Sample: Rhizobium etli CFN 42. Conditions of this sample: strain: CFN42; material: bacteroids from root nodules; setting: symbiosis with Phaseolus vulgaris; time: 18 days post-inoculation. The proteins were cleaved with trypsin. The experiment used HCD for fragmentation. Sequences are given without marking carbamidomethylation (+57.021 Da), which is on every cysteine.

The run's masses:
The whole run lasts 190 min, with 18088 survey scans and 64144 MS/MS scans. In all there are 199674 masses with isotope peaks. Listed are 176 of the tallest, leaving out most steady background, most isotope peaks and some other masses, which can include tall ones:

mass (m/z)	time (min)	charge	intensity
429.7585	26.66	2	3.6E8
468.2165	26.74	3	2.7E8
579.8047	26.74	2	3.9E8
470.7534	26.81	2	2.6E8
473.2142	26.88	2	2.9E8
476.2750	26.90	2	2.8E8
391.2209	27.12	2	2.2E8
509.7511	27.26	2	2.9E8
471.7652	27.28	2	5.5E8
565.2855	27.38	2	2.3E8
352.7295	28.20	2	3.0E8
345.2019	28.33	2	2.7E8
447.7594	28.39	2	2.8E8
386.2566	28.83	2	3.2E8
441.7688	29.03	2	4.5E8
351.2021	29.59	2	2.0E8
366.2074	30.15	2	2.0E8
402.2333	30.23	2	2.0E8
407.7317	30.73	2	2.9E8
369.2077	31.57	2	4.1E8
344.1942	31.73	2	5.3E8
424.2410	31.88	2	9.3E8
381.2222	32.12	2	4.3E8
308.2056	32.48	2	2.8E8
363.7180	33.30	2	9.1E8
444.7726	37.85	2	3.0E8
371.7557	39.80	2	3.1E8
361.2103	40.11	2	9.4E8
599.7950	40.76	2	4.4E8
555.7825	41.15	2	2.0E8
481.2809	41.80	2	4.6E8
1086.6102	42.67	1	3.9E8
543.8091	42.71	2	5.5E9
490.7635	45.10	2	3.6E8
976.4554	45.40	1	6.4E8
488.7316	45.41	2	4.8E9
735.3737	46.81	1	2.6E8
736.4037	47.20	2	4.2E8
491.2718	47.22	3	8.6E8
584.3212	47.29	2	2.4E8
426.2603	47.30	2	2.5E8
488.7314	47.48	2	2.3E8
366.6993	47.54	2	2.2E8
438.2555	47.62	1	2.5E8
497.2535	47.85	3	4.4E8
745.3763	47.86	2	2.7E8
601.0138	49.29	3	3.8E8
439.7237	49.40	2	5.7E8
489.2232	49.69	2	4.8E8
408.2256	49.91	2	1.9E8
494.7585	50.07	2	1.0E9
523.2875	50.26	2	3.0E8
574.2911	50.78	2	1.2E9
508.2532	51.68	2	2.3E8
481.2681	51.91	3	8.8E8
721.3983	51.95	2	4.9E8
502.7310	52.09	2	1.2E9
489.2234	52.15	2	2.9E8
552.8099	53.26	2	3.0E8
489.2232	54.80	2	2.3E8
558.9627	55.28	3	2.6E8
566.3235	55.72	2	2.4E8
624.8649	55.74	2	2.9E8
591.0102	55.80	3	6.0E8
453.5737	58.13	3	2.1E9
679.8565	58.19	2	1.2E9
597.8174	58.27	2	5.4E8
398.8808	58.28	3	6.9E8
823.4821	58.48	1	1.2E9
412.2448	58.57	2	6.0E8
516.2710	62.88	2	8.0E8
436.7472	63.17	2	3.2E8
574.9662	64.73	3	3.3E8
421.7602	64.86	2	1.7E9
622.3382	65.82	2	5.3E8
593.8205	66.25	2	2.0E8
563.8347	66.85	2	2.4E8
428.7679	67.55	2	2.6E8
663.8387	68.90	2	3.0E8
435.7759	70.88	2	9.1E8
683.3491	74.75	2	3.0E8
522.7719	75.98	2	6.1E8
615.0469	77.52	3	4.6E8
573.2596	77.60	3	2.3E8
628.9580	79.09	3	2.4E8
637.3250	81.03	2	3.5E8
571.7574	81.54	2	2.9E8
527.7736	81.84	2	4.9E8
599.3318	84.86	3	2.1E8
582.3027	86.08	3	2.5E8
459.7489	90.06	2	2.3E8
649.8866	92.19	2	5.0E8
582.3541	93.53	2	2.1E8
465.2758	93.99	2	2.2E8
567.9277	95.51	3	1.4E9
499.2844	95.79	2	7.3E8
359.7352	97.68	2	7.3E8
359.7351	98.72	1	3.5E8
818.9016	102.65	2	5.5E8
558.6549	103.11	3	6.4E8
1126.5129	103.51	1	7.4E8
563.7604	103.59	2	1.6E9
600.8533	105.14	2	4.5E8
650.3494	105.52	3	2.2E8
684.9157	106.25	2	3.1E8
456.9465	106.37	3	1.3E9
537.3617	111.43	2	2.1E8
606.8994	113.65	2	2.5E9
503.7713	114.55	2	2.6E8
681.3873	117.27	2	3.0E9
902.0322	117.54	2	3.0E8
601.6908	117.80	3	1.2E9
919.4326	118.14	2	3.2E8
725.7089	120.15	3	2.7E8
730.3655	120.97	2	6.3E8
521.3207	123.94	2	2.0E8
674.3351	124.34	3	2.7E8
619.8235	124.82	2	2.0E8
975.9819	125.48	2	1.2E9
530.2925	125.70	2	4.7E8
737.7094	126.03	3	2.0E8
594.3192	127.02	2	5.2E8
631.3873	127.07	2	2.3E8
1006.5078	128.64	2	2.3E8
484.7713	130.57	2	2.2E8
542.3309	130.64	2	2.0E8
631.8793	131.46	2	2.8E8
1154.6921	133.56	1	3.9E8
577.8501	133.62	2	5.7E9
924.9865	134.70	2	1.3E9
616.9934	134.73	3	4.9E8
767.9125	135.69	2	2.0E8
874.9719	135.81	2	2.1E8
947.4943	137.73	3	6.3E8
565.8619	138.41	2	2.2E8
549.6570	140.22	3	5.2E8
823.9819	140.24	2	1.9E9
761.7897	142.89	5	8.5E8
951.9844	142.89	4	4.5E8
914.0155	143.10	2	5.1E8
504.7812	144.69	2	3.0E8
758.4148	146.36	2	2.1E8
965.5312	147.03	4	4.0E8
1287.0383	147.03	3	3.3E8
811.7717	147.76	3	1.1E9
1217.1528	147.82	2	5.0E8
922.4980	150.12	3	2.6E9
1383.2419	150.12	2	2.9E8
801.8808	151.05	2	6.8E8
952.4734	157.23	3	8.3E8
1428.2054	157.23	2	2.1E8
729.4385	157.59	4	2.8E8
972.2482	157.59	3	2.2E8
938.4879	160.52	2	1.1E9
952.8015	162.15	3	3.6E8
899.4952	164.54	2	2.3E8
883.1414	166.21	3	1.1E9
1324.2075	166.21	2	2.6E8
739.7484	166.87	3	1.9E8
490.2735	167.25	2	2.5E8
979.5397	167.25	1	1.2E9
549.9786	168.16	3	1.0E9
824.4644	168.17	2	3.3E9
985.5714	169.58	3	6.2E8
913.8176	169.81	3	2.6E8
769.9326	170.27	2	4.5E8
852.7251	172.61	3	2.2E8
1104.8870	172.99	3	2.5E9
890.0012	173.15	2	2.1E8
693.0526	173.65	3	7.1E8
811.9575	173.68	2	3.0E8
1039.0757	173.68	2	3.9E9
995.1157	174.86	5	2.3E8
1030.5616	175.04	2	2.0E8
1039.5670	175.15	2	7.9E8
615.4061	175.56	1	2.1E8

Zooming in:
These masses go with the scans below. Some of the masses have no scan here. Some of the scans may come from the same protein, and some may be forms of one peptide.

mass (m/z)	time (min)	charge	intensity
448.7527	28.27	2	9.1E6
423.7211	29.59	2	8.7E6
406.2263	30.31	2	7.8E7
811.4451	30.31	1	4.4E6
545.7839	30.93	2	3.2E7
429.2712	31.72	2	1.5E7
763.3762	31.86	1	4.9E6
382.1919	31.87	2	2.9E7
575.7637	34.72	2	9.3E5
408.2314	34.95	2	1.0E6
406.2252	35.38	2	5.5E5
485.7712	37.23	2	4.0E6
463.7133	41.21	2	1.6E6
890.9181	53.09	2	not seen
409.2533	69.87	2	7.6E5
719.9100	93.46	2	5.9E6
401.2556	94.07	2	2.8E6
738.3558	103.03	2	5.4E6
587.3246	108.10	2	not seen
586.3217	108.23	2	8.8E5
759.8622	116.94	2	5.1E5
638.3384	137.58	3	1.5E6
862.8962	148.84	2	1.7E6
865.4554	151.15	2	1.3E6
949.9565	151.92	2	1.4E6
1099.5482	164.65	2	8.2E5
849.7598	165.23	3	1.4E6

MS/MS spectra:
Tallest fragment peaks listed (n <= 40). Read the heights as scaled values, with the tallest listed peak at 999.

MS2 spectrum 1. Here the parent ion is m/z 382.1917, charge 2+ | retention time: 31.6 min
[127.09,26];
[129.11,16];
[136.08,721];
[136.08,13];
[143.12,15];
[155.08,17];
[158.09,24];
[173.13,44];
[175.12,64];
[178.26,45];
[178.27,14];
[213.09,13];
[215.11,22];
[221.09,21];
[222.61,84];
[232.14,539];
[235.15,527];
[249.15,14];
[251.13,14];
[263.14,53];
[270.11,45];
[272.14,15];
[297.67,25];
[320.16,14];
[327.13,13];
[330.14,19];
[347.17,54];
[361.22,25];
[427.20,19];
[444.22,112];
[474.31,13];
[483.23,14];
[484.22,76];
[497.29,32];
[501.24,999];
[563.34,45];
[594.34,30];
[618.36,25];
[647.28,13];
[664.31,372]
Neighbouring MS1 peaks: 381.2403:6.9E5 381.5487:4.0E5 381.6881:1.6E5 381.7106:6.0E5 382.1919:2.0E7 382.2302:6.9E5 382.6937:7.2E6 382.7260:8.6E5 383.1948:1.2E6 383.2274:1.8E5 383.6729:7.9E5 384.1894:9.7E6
Labelled peaks:
ion	m/z
y1	175.12
y2	232.14
y3	347.17
y4	444.22
y4++	222.61
y5	501.24
y5++	251.13
y6	664.31
b2	263.14
b3	320.16
y1-NH3	158.09
y2-NH3	215.11
y3-NH3	330.14
y4-NH3	427.20
y5-H2O	483.23
y5-NH3	484.22
y6-NH3	647.28
a2	235.15
int(GP-CO)	127.09
int(GP)	155.08
int(PD)	213.09
int(YG)	221.09
int(GPD)	270.11
int(GPDG)	327.13
imm(Y)	136.08
Putative IDs:
1. VYGPDGR 0.99

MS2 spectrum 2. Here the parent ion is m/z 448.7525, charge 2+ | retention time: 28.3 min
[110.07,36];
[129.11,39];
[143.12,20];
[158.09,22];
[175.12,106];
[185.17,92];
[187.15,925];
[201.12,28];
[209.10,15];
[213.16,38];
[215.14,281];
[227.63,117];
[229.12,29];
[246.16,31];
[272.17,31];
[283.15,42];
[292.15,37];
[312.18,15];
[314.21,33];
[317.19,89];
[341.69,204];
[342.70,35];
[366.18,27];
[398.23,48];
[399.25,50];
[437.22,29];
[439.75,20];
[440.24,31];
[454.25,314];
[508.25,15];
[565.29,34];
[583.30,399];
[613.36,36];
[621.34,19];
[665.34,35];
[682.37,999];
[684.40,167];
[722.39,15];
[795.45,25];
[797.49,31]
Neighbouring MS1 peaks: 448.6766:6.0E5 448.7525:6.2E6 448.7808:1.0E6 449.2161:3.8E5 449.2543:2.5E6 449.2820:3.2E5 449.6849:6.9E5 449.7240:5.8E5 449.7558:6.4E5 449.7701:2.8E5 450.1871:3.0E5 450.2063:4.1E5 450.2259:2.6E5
Labelled peaks:
ion	m/z
y1	175.12
y2	246.16
y3	317.19
y4	454.25
y4++	227.63
y5	583.30
y5++	292.15
y6	682.37
y6++	341.69
y7	795.45
y7++	398.23
b2	215.14
b3	314.21
b7	722.39
y1-NH3	158.09
y5-H2O	565.29
y5-H2O++	283.15
y6-NH3	665.34
a2	187.15
parent-H2O++	439.75
parent-NH3++	440.24
int(IV-CO)	185.17
int(VE-CO)	201.12
int(HA)	209.10
int(IV)	213.16
int(VE)	229.12
int(VEH)	366.18
imm(H)	110.07
Putative IDs:
1. TIVEHAAR 0.99

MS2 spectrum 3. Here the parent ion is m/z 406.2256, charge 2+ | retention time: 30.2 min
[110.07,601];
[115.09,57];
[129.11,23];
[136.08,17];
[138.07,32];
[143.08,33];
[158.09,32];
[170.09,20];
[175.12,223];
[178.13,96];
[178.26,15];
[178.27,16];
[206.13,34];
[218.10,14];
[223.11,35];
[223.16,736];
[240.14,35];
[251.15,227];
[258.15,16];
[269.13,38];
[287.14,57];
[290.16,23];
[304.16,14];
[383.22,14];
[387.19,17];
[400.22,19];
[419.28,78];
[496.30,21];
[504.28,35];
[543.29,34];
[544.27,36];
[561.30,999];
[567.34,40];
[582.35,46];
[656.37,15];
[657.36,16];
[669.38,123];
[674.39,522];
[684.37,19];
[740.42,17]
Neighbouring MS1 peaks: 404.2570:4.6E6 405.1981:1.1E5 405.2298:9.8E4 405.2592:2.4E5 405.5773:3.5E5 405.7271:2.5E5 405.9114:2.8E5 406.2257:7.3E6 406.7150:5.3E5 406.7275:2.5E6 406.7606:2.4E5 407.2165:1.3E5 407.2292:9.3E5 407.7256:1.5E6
Labelled peaks:
ion	m/z
y1	175.12
y2	304.16
y4	504.28
y5	561.30
y6	674.39
b2	251.15
y1-NH3	158.09
y2-NH3	287.14
y3-NH3	400.22
y5-H2O	543.29
y5-NH3	544.27
y6-H2O	656.37
y6-NH3	657.36
b3-H2O	290.16
a2	223.16
int(IGS-H2O)	240.14
int(IGS)	258.15
int(GSIE)	387.19
imm(H)	110.07
Putative IDs:
1. HIGSIER 0.99

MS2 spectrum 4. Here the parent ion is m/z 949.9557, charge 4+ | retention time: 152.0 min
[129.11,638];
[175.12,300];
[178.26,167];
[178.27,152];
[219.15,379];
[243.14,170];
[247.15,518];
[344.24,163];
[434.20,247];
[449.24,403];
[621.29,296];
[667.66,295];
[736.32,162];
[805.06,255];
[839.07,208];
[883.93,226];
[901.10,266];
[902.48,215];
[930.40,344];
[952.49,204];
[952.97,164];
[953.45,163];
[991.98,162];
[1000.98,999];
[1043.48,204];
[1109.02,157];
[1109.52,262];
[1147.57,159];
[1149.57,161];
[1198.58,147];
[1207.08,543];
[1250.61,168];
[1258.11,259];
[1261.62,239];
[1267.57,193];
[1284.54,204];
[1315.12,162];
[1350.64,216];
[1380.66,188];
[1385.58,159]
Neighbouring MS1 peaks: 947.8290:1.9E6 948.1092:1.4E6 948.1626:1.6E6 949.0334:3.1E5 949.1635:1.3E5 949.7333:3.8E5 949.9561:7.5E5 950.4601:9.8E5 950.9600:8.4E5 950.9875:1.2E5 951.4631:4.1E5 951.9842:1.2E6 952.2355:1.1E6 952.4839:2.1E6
Labelled peaks: -
Putative IDs: no peptide assigned

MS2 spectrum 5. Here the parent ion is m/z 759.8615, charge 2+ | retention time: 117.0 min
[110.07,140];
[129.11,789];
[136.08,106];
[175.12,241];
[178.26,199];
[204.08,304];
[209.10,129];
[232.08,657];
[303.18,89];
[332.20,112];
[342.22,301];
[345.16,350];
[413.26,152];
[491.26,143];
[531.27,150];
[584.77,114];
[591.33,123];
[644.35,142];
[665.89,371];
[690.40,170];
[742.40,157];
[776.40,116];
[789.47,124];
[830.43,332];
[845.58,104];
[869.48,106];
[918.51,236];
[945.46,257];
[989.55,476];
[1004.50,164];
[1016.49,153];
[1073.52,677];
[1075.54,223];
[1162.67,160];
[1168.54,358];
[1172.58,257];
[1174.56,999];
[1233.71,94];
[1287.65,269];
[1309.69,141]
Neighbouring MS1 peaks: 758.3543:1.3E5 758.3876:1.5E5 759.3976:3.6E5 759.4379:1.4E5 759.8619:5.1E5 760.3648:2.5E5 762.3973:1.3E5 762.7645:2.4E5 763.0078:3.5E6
Labelled peaks:
ion	m/z
y1	175.12
y5	531.27
y6	644.35
y7	830.43
y8	945.46
y9	1016.49
y10	1073.52
y11	1174.56
y12	1287.65
b2	232.08
b3	345.16
a2	204.08
Putative IDs:
1. CAITGADWLNAGNR 0.99

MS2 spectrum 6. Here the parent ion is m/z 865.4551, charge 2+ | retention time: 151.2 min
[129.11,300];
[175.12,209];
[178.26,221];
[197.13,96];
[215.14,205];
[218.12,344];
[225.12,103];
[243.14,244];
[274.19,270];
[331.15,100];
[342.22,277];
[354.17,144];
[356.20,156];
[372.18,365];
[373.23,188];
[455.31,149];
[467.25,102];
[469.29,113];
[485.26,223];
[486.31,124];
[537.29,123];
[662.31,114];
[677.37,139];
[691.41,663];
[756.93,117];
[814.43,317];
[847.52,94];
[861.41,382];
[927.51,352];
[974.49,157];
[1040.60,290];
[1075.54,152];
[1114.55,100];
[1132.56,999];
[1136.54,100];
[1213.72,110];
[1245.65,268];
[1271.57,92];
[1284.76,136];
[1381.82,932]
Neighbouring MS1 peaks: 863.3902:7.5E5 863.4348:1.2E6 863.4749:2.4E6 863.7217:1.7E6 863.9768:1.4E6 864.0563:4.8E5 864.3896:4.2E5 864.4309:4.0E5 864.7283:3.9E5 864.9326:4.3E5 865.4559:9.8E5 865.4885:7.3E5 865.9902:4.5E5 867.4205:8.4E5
Labelled peaks:
ion	m/z
y1	175.12
y2	274.19
y6	662.31
y8	861.41
y9	974.49
y10	1075.54
y11	1132.56
y12	1245.65
b2	243.14
b3	372.18
b4	485.26
y11-H2O	1114.55
b2-H2O	225.12
b3-H2O	354.17
b4-H2O	467.25
a2	215.14
Putative IDs:
1. EIELIGTIAQSADDVR 0.99

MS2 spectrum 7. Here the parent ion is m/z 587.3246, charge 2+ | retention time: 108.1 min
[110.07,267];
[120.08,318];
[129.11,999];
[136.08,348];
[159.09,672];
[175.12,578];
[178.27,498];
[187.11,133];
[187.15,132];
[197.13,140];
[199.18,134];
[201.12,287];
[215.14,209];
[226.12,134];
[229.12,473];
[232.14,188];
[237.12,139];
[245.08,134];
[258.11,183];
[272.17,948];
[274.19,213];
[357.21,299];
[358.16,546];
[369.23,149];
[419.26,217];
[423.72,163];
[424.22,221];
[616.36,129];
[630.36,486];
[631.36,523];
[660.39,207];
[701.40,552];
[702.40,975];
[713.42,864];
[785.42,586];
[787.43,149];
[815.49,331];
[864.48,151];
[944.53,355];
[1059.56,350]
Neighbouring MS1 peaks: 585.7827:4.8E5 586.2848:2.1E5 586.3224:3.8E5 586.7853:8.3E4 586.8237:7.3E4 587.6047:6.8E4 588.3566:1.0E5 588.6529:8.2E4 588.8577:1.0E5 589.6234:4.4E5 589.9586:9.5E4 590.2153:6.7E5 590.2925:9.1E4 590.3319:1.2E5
Labelled peaks:
ion	m/z
y1	175.12
y2	232.14
y6	630.36
y7	701.40
b2	229.12
b3	358.16
a2	201.12
int(AGE)	258.11
y6 isotope	631.36
y7 isotope	702.40
Putative IDs:
1. IDEIAGEVLGR with an M+2 precursor 0.98

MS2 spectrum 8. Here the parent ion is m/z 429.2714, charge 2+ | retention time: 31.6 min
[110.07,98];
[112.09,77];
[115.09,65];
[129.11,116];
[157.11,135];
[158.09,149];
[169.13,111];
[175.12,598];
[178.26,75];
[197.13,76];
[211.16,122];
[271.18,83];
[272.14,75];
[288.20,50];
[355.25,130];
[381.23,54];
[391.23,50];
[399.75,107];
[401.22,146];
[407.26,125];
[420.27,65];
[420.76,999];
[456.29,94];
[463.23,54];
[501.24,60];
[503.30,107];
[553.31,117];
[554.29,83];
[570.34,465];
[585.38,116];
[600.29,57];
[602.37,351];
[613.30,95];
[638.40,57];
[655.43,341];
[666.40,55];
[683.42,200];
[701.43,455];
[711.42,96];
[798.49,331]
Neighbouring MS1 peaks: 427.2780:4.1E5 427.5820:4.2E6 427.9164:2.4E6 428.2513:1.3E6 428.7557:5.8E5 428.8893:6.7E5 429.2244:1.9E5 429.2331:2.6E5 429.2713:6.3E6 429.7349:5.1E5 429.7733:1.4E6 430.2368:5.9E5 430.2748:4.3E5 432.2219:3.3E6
Labelled peaks:
ion	m/z
y1	175.12
y2	288.20
y4	503.30
y5	602.37
y6	701.43
b3	355.25
b4	456.29
b5	570.34
b6	683.42
y1-H2O	157.11
y1-NH3	158.09
y2-NH3	271.18
b5-NH3	553.31
b6-NH3	666.40
a6	655.43
parent-H2O++	420.27
parent-NH3++	420.76
imm(R-NH3)	112.09
Putative IDs:
1. RVVTNLR 0.99

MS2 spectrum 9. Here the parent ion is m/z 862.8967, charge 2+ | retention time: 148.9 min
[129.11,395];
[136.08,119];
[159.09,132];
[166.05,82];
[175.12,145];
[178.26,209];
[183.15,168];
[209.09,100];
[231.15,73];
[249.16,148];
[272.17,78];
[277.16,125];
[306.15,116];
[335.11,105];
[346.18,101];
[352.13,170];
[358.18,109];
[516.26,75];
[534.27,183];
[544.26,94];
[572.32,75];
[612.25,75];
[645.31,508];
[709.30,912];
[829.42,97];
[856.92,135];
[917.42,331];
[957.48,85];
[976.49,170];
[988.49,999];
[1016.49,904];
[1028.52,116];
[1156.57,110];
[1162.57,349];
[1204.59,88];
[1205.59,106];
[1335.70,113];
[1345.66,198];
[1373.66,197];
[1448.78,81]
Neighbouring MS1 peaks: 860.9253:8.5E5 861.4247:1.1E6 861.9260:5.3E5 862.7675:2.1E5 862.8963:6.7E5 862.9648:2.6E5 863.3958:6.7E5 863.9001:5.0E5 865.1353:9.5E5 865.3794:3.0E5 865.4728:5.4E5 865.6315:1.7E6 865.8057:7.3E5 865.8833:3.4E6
Labelled peaks:
ion	m/z
y1	166.05
y2	352.13
y4	612.25
y5	709.30
b4	534.27
b7	917.42
b8	1016.49
b11	1373.66
y5-CH4SO	645.31
b4-H2O	516.26
a8	988.49
a11	1345.66
int(PPY)	358.18
int(PPYW)	544.26
imm(Y)	136.08
imm(W)	159.09
Putative IDs:
1. RVYDYYGVPPYWM(ox) 0.99

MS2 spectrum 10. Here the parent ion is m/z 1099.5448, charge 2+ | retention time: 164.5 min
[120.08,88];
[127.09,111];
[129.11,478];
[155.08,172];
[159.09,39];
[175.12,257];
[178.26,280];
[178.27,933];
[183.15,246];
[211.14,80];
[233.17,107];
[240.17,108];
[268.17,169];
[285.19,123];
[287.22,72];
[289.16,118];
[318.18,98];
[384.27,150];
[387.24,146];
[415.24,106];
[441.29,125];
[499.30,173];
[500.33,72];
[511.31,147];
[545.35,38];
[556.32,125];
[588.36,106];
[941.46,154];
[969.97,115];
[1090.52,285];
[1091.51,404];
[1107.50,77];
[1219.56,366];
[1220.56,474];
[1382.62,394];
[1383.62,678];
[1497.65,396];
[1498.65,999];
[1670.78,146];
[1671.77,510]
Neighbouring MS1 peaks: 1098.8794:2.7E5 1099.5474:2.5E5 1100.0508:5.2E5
Labelled peaks: -
Putative IDs: unidentified

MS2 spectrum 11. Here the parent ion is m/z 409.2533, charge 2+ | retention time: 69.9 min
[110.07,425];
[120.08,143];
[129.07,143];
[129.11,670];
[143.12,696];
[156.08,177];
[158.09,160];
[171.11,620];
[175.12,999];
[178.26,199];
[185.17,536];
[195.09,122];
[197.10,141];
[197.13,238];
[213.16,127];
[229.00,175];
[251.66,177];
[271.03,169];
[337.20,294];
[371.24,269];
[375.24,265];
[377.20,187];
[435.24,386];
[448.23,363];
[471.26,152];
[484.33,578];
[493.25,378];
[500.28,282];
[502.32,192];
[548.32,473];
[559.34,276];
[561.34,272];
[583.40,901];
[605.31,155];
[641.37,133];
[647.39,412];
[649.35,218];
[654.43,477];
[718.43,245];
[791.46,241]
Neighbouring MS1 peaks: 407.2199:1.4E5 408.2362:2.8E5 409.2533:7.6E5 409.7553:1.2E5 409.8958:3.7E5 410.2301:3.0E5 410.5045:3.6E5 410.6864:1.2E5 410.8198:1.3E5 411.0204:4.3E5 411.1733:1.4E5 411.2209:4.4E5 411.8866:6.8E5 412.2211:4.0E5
Labelled peaks:
ion	m/z
y1	175.12
y3	435.24
y4	548.32
y5	647.39
y6	718.43
b2	171.11
y1-NH3	158.09
y3-CH4SO	371.24
y4-CH4SO	484.33
y5-CH4SO	583.40
y6-CH4SO	654.43
a2	143.12
Putative IDs:
1. VAVLLM(ox)R 0.99

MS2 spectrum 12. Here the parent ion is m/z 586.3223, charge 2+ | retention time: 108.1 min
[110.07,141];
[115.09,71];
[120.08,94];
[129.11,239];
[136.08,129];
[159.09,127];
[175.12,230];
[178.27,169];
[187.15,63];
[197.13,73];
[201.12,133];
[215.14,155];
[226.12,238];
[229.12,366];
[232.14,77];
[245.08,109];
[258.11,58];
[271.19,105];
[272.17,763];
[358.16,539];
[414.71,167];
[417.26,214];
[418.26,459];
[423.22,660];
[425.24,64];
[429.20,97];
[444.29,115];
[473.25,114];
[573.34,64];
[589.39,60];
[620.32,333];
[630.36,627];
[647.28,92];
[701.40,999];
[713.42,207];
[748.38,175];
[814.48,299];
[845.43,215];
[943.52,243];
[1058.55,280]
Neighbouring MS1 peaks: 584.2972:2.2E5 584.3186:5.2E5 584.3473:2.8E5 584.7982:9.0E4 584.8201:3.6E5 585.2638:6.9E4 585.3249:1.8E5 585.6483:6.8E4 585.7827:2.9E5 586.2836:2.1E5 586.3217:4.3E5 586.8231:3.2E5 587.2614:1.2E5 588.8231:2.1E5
Labelled peaks:
ion	m/z
y1	175.12
y2	232.14
y4	444.29
y5	573.34
y6	630.36
y7	701.40
y8	814.48
y9	943.52
y10	1058.55
b2	229.12
b3	358.16
a2	201.12
int(DE)	245.08
int(AGE)	258.11
int(DEIA)	429.20
Putative IDs:
1. IDEIAGEVLGR 0.99

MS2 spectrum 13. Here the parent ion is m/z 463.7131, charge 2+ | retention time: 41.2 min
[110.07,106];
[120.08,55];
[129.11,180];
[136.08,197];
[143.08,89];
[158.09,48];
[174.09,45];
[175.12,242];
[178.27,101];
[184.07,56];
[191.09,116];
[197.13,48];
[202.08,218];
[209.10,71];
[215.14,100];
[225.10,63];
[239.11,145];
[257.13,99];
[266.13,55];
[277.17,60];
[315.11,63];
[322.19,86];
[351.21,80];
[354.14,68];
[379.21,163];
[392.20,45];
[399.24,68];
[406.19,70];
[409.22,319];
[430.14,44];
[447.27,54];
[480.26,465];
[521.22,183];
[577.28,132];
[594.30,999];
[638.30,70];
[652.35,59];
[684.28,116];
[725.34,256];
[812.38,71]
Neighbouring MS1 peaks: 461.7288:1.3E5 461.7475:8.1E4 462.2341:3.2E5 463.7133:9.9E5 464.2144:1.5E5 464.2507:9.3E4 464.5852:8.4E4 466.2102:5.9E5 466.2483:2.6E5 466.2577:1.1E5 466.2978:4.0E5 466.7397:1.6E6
Labelled peaks:
ion	m/z
y1	175.12
y2	322.19
y3	409.22
y4	480.26
y5	594.30
y6	725.34
y7	812.38
b3	202.08
y1-NH3	158.09
y3-NH3	392.20
y5-NH3	577.28
b3-H2O	184.07
b4-H2O	315.11
b5-NH3	430.14
a3	174.09
imm(F)	120.08
Putative IDs:
1. GGSMNASFR 0.99

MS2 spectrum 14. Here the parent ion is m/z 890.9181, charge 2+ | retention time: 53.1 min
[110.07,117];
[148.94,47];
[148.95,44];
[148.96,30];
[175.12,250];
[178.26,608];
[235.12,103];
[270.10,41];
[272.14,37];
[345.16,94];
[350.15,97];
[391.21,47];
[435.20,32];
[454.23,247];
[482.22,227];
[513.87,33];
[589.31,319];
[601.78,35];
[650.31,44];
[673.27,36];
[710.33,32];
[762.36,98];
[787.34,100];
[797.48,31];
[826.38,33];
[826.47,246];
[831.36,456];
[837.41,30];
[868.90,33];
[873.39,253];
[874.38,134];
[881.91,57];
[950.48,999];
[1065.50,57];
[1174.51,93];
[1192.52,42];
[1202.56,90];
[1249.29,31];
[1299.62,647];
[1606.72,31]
Labelled peaks:
ion	m/z
y1	175.12
y5	589.31
y8	950.48
y9	1065.50
y10	1202.56
y10++	601.78
y11	1299.62
y11++	650.31
b3	345.16
b4	482.22
b7	831.36
b10	1192.52
b14	1606.72
y12-NH3++	710.33
b10-H2O	1174.51
a4	454.23
parent-H2O++	881.91
int(HP)	235.12
int(PHD)	350.15
imm(H)	110.07
Putative IDs:
1. LACHPHDPYTPPGYR 0.99

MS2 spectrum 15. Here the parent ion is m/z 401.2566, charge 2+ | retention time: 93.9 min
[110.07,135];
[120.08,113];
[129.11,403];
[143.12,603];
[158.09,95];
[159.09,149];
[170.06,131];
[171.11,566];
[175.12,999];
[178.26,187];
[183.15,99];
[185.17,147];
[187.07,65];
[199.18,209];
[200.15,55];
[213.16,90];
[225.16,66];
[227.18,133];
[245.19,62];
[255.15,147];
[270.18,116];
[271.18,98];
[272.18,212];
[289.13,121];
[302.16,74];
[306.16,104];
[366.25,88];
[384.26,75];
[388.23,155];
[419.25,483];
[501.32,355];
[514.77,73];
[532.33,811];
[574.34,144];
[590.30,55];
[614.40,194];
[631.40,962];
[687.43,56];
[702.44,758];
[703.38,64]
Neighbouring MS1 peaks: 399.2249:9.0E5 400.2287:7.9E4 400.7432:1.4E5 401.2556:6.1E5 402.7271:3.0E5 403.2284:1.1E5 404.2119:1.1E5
Relative to scan 11, this peptide measures about 15.99 Da lighter. The peaks in common include scan 11's b2 and y1. Shifted by that mass: that scan's y3 to 419.25, y4 to 532.33, y5 to 631.40, y6 to 702.44.
Labelled peaks:
ion	m/z
y1	175.12
y2	306.16
y3	419.25
y4	532.33
y5	631.40
y6	702.44
b2	171.11
b3	270.18
y1-NH3	158.09
y2-NH3	289.13
a2	143.12
int(VL-CO)	185.17
int(LL-CO)	199.18
int(VL)	213.16
int(LL)	227.18
Putative IDs:
1. VAVLLMR 0.99

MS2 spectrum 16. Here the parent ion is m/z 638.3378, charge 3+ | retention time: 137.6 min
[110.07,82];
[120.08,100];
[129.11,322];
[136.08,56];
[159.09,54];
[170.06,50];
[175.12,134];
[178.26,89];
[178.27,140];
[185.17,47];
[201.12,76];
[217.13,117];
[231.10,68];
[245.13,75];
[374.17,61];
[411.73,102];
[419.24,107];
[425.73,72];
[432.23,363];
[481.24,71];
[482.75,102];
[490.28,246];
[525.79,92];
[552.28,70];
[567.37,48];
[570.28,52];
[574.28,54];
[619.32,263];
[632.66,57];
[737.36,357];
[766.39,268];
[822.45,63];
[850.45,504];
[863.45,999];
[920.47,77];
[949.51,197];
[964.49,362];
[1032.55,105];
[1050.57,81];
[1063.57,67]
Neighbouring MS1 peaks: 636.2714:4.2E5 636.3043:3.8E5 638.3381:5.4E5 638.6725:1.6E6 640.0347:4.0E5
Labelled peaks:
ion	m/z
y1	175.12
y3	419.24
y4	490.28
y5	619.32
y6	766.39
y7	863.45
y7++	432.23
y8	964.49
y8++	482.75
y9	1063.57
b2	231.10
b4	481.24
b5	552.28
b7	737.36
b8	850.45
b8++	425.73
b9	949.51
b10	1050.57
b10++	525.79
b10-H2O	1032.55
a8	822.45
parent-NH3+++	632.66
int(VT)	201.12
int(PF-CO)	217.13
int(PF)	245.13
int(PFE)	374.17
imm(H)	110.07
imm(F)	120.08
Putative IDs:
1. TELHAGQLVTPFEAPFR 0.99

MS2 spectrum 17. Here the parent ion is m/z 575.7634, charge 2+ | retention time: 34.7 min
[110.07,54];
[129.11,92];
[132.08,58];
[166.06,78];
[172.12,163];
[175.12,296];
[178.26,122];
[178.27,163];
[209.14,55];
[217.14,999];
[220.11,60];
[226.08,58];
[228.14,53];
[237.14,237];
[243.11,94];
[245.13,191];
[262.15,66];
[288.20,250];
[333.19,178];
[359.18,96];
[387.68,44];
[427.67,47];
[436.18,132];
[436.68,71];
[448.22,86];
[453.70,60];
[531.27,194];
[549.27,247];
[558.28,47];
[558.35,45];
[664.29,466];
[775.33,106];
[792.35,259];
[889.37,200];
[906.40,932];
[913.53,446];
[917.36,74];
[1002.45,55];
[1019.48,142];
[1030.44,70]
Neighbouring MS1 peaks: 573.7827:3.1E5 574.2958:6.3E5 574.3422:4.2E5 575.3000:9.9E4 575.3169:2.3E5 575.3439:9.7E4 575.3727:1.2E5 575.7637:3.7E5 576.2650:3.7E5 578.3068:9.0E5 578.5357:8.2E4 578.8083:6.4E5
Labelled peaks:
ion	m/z
y1	175.12
y2	262.15
y3	333.19
y4	448.22
y5	549.27
y6	664.29
y7	792.35
y8	906.40
y8++	453.70
y9	1019.48
b2	245.13
b3	359.18
b8	889.37
y7-NH3	775.33
y7-H2O++	387.68
y9-NH3	1002.45
a2	217.14
int(LN)	228.14
int(NQ)	243.11
Putative IDs:
1. MLNQDTDASR 0.99

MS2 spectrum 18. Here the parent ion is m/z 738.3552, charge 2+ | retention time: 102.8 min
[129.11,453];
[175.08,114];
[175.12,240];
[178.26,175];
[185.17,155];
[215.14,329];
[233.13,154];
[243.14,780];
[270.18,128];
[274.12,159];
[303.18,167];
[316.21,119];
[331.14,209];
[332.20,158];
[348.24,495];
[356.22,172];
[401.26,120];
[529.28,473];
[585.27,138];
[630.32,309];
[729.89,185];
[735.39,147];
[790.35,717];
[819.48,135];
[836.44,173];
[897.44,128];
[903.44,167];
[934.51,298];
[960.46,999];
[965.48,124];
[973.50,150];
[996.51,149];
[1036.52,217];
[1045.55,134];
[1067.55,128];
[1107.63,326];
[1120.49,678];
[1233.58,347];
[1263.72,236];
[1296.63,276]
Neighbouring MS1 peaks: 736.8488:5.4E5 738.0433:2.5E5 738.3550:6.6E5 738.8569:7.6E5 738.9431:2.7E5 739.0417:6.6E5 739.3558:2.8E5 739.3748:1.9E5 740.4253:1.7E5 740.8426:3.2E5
Labelled peaks:
ion	m/z
y1	175.12
y2	303.18
y4	529.28
y5	630.32
y6	790.35
y7	903.44
y8	960.46
y9	1120.49
y10	1233.58
b2	243.14
b3	356.22
a2	215.14
int(LC)	274.12
int(LCG)	331.14
Putative IDs:
1. IELCGLCTPEQR 0.99

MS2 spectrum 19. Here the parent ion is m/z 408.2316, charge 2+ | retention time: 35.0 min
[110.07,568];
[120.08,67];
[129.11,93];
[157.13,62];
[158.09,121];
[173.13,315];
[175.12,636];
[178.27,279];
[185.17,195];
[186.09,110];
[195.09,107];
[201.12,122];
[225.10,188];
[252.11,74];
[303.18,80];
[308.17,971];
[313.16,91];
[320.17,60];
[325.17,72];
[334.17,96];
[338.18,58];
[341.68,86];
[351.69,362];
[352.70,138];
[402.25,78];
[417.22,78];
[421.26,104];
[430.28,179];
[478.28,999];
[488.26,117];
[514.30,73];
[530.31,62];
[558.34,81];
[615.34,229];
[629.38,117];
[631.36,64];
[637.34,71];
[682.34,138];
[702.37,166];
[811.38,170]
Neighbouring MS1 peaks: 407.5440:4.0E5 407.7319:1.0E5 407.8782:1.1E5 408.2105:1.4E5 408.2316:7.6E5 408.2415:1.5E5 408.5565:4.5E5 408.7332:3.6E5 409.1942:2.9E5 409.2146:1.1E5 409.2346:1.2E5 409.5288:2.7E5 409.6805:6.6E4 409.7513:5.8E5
Labelled peaks:
ion	m/z
y1	175.12
y3	421.26
y4	478.28
y5	615.34
y5++	308.17
y6	702.37
y6++	351.69
b2	201.12
b3	338.18
y1-NH3	158.09
b3-H2O	320.17
a2	173.13
int(HG)	195.09
int(SH)	225.10
imm(H)	110.07
imm(F)	120.08
Putative IDs:
1. LSHGFVR 0.99
Apparently also in the isolation window: LATQVAGR [z=2] - y3 303.18, y4 402.25, y5 530.31, y6 631.36

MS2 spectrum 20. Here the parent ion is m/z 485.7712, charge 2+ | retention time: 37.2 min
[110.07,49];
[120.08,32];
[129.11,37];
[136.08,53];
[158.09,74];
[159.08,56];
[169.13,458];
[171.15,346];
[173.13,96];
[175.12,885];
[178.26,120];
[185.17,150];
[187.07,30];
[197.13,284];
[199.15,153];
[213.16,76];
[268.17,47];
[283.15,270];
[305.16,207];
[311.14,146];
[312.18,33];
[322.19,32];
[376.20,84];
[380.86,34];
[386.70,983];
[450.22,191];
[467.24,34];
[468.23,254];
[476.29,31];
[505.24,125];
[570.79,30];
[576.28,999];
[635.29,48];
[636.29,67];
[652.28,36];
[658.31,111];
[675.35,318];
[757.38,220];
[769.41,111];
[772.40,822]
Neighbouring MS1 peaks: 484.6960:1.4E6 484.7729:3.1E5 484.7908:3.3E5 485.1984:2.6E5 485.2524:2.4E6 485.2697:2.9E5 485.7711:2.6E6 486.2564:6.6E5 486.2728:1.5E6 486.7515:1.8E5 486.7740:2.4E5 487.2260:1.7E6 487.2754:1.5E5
Labelled peaks:
ion	m/z
y1	175.12
y3	376.20
y4	505.24
y5	576.28
y6	675.35
y7	772.40
y7++	386.70
b2	199.15
y1-NH3	158.09
y6-NH3	658.31
a2	171.15
int(VP-CO)	169.13
int(VP)	197.13
int(PVA)	268.17
Putative IDs:
1. VVPVAESNR 0.99

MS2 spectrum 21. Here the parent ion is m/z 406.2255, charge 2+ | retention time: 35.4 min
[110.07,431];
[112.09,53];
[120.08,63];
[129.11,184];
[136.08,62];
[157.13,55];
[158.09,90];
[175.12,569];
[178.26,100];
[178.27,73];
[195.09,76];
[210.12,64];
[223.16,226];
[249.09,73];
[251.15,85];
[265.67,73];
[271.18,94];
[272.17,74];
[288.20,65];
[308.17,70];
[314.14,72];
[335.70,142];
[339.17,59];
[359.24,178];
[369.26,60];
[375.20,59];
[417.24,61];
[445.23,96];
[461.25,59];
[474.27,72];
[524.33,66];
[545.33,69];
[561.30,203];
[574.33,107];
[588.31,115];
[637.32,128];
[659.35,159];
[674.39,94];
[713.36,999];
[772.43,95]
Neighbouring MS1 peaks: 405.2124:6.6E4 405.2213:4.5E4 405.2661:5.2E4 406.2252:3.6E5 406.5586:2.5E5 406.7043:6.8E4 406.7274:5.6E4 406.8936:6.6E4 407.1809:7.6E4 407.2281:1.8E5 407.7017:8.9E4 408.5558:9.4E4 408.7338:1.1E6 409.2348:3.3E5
The same precursor as scan 3, but 5 min later. Shared peaks include scan 3's b2, y1, y5 and y6.
Labelled peaks:
ion	m/z
y1	175.12
y5	561.30
y6	674.39
b2	251.15
b3	308.17
y1-NH3	158.09
a2	223.16
imm(H)	110.07
imm(R-NH3)	112.09
Putative IDs:
1. HIGSIER 0.98

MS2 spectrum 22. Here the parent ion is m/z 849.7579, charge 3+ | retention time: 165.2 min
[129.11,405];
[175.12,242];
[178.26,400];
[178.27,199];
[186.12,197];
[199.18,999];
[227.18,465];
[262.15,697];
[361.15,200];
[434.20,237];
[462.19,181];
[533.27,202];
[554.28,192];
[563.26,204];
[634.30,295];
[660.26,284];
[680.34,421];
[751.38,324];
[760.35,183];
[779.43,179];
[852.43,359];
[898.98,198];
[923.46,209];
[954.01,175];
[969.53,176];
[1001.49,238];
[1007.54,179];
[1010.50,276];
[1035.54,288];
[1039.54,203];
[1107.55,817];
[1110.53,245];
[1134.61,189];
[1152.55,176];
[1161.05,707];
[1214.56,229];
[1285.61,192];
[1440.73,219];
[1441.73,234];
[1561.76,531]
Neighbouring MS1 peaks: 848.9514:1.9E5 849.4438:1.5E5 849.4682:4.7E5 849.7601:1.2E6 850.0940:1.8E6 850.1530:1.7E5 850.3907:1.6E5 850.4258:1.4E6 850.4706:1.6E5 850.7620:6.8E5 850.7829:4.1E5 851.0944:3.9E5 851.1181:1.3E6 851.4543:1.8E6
Labelled peaks:
ion	m/z
y1	175.12
y2	262.15
y4	434.20
y5	533.27
y6	680.34
y7	751.38
y8	852.43
y9	923.46
y10	1010.50
y11	1107.55
y11++	554.28
y15	1561.76
y19++	1001.49
y21++	1110.53
y22++	1161.05
b2	227.18
b13	1440.73
y22-NH3++	1152.55
a2	199.18
b13 isotope	1441.73
Putative IDs:
1. LLTSMFGVHPDELPSATAFVGDSR 0.99

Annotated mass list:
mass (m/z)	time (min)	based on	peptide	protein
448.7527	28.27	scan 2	TIVEHAAR	L-iditol 2-dehydrogenase protein (Q8KKS7)
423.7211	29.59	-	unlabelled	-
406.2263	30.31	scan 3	HIGSIER	Hypothetical conserved protein (Q2KCY6)
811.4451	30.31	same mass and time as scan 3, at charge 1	HIGSIER	Hypothetical conserved protein (Q2KCY6)
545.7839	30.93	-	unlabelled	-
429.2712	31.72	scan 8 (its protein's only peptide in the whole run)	RVVTNLR	Probable outer membrane lipoprotein (Q2JYH5) (rests on one peptide)
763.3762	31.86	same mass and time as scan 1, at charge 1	VYGPDGR	Hypothetical conserved protein (Q2KCY6)
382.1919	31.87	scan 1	VYGPDGR	Hypothetical conserved protein (Q2KCY6)
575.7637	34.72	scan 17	MLNQDTDASR	Hypothetical conserved protein (Q2KCY6)
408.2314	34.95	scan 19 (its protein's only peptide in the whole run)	LSHGFVR	Probable oxidoreductase protein (Q2K1D7) (rests on one peptide)
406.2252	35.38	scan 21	HIGSIER	Hypothetical conserved protein (Q2KCY6)
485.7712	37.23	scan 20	VVPVAESNR	uxuAch
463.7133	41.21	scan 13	GGSMNASFR	uxuAch
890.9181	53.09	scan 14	LACHPHDPYTPPGYR	uxuAch
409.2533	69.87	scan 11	VAVLLM(ox)R	L-iditol 2-dehydrogenase protein (Q8KKS7)
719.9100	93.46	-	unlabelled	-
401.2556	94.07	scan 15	VAVLLMR	L-iditol 2-dehydrogenase protein (Q8KKS7)
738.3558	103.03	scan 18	IELCGLCTPEQR	L-iditol 2-dehydrogenase protein (Q8KKS7)
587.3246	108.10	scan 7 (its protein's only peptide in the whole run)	IDEIAGEVLGR with an M+2 precursor	frcK (rests on one peptide)
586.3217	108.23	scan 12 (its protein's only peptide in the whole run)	IDEIAGEVLGR	frcK (rests on one peptide)
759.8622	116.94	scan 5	CAITGADWLNAGNR	aphA
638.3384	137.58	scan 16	TELHAGQLVTPFEAPFR	aphA
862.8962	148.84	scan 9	RVYDYYGVPPYWM(ox)	Hypothetical conserved protein (Q2KCY6)
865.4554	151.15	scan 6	EIELIGTIAQSADDVR	L-iditol 2-dehydrogenase protein (Q8KKS7)
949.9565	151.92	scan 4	unlabelled	-
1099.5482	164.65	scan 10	unlabelled	-
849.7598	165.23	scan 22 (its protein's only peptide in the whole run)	LLTSMFGVHPDELPSATAFVGDSR	Hypothetical conserved protein (Q2K1D1) (rests on one peptide)

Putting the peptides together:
- Scans 1, 3, 9, 17 and 21: 4 peptides of Hypothetical conserved protein (RHE_CH00479, Q2KCY6). These scans cover residues 1-10, 32-45 and 118-130 of its 130 residues.
- Scans 2, 6, 11, 15 and 18: 4 peptides of L-iditol 2-dehydrogenase protein (RHE_PD00350, Q8KKS7). These scans cover residues 33-44, 82-88, 283-298 and 303-310 of its 344 residues.
- Scans 5 and 16: 2 peptides of Acetylpolyamine aminohydrolase protein (aphA, Q2KDL0). These scans cover residues 16-32 and 134-147 of its 341 residues.
- Scans 13, 14 and 20: 3 peptides of mannonate dehydratase (uxuAch, Q2K8J4). These scans cover residues 124-132, 164-172 and 175-189 of its 324 residues.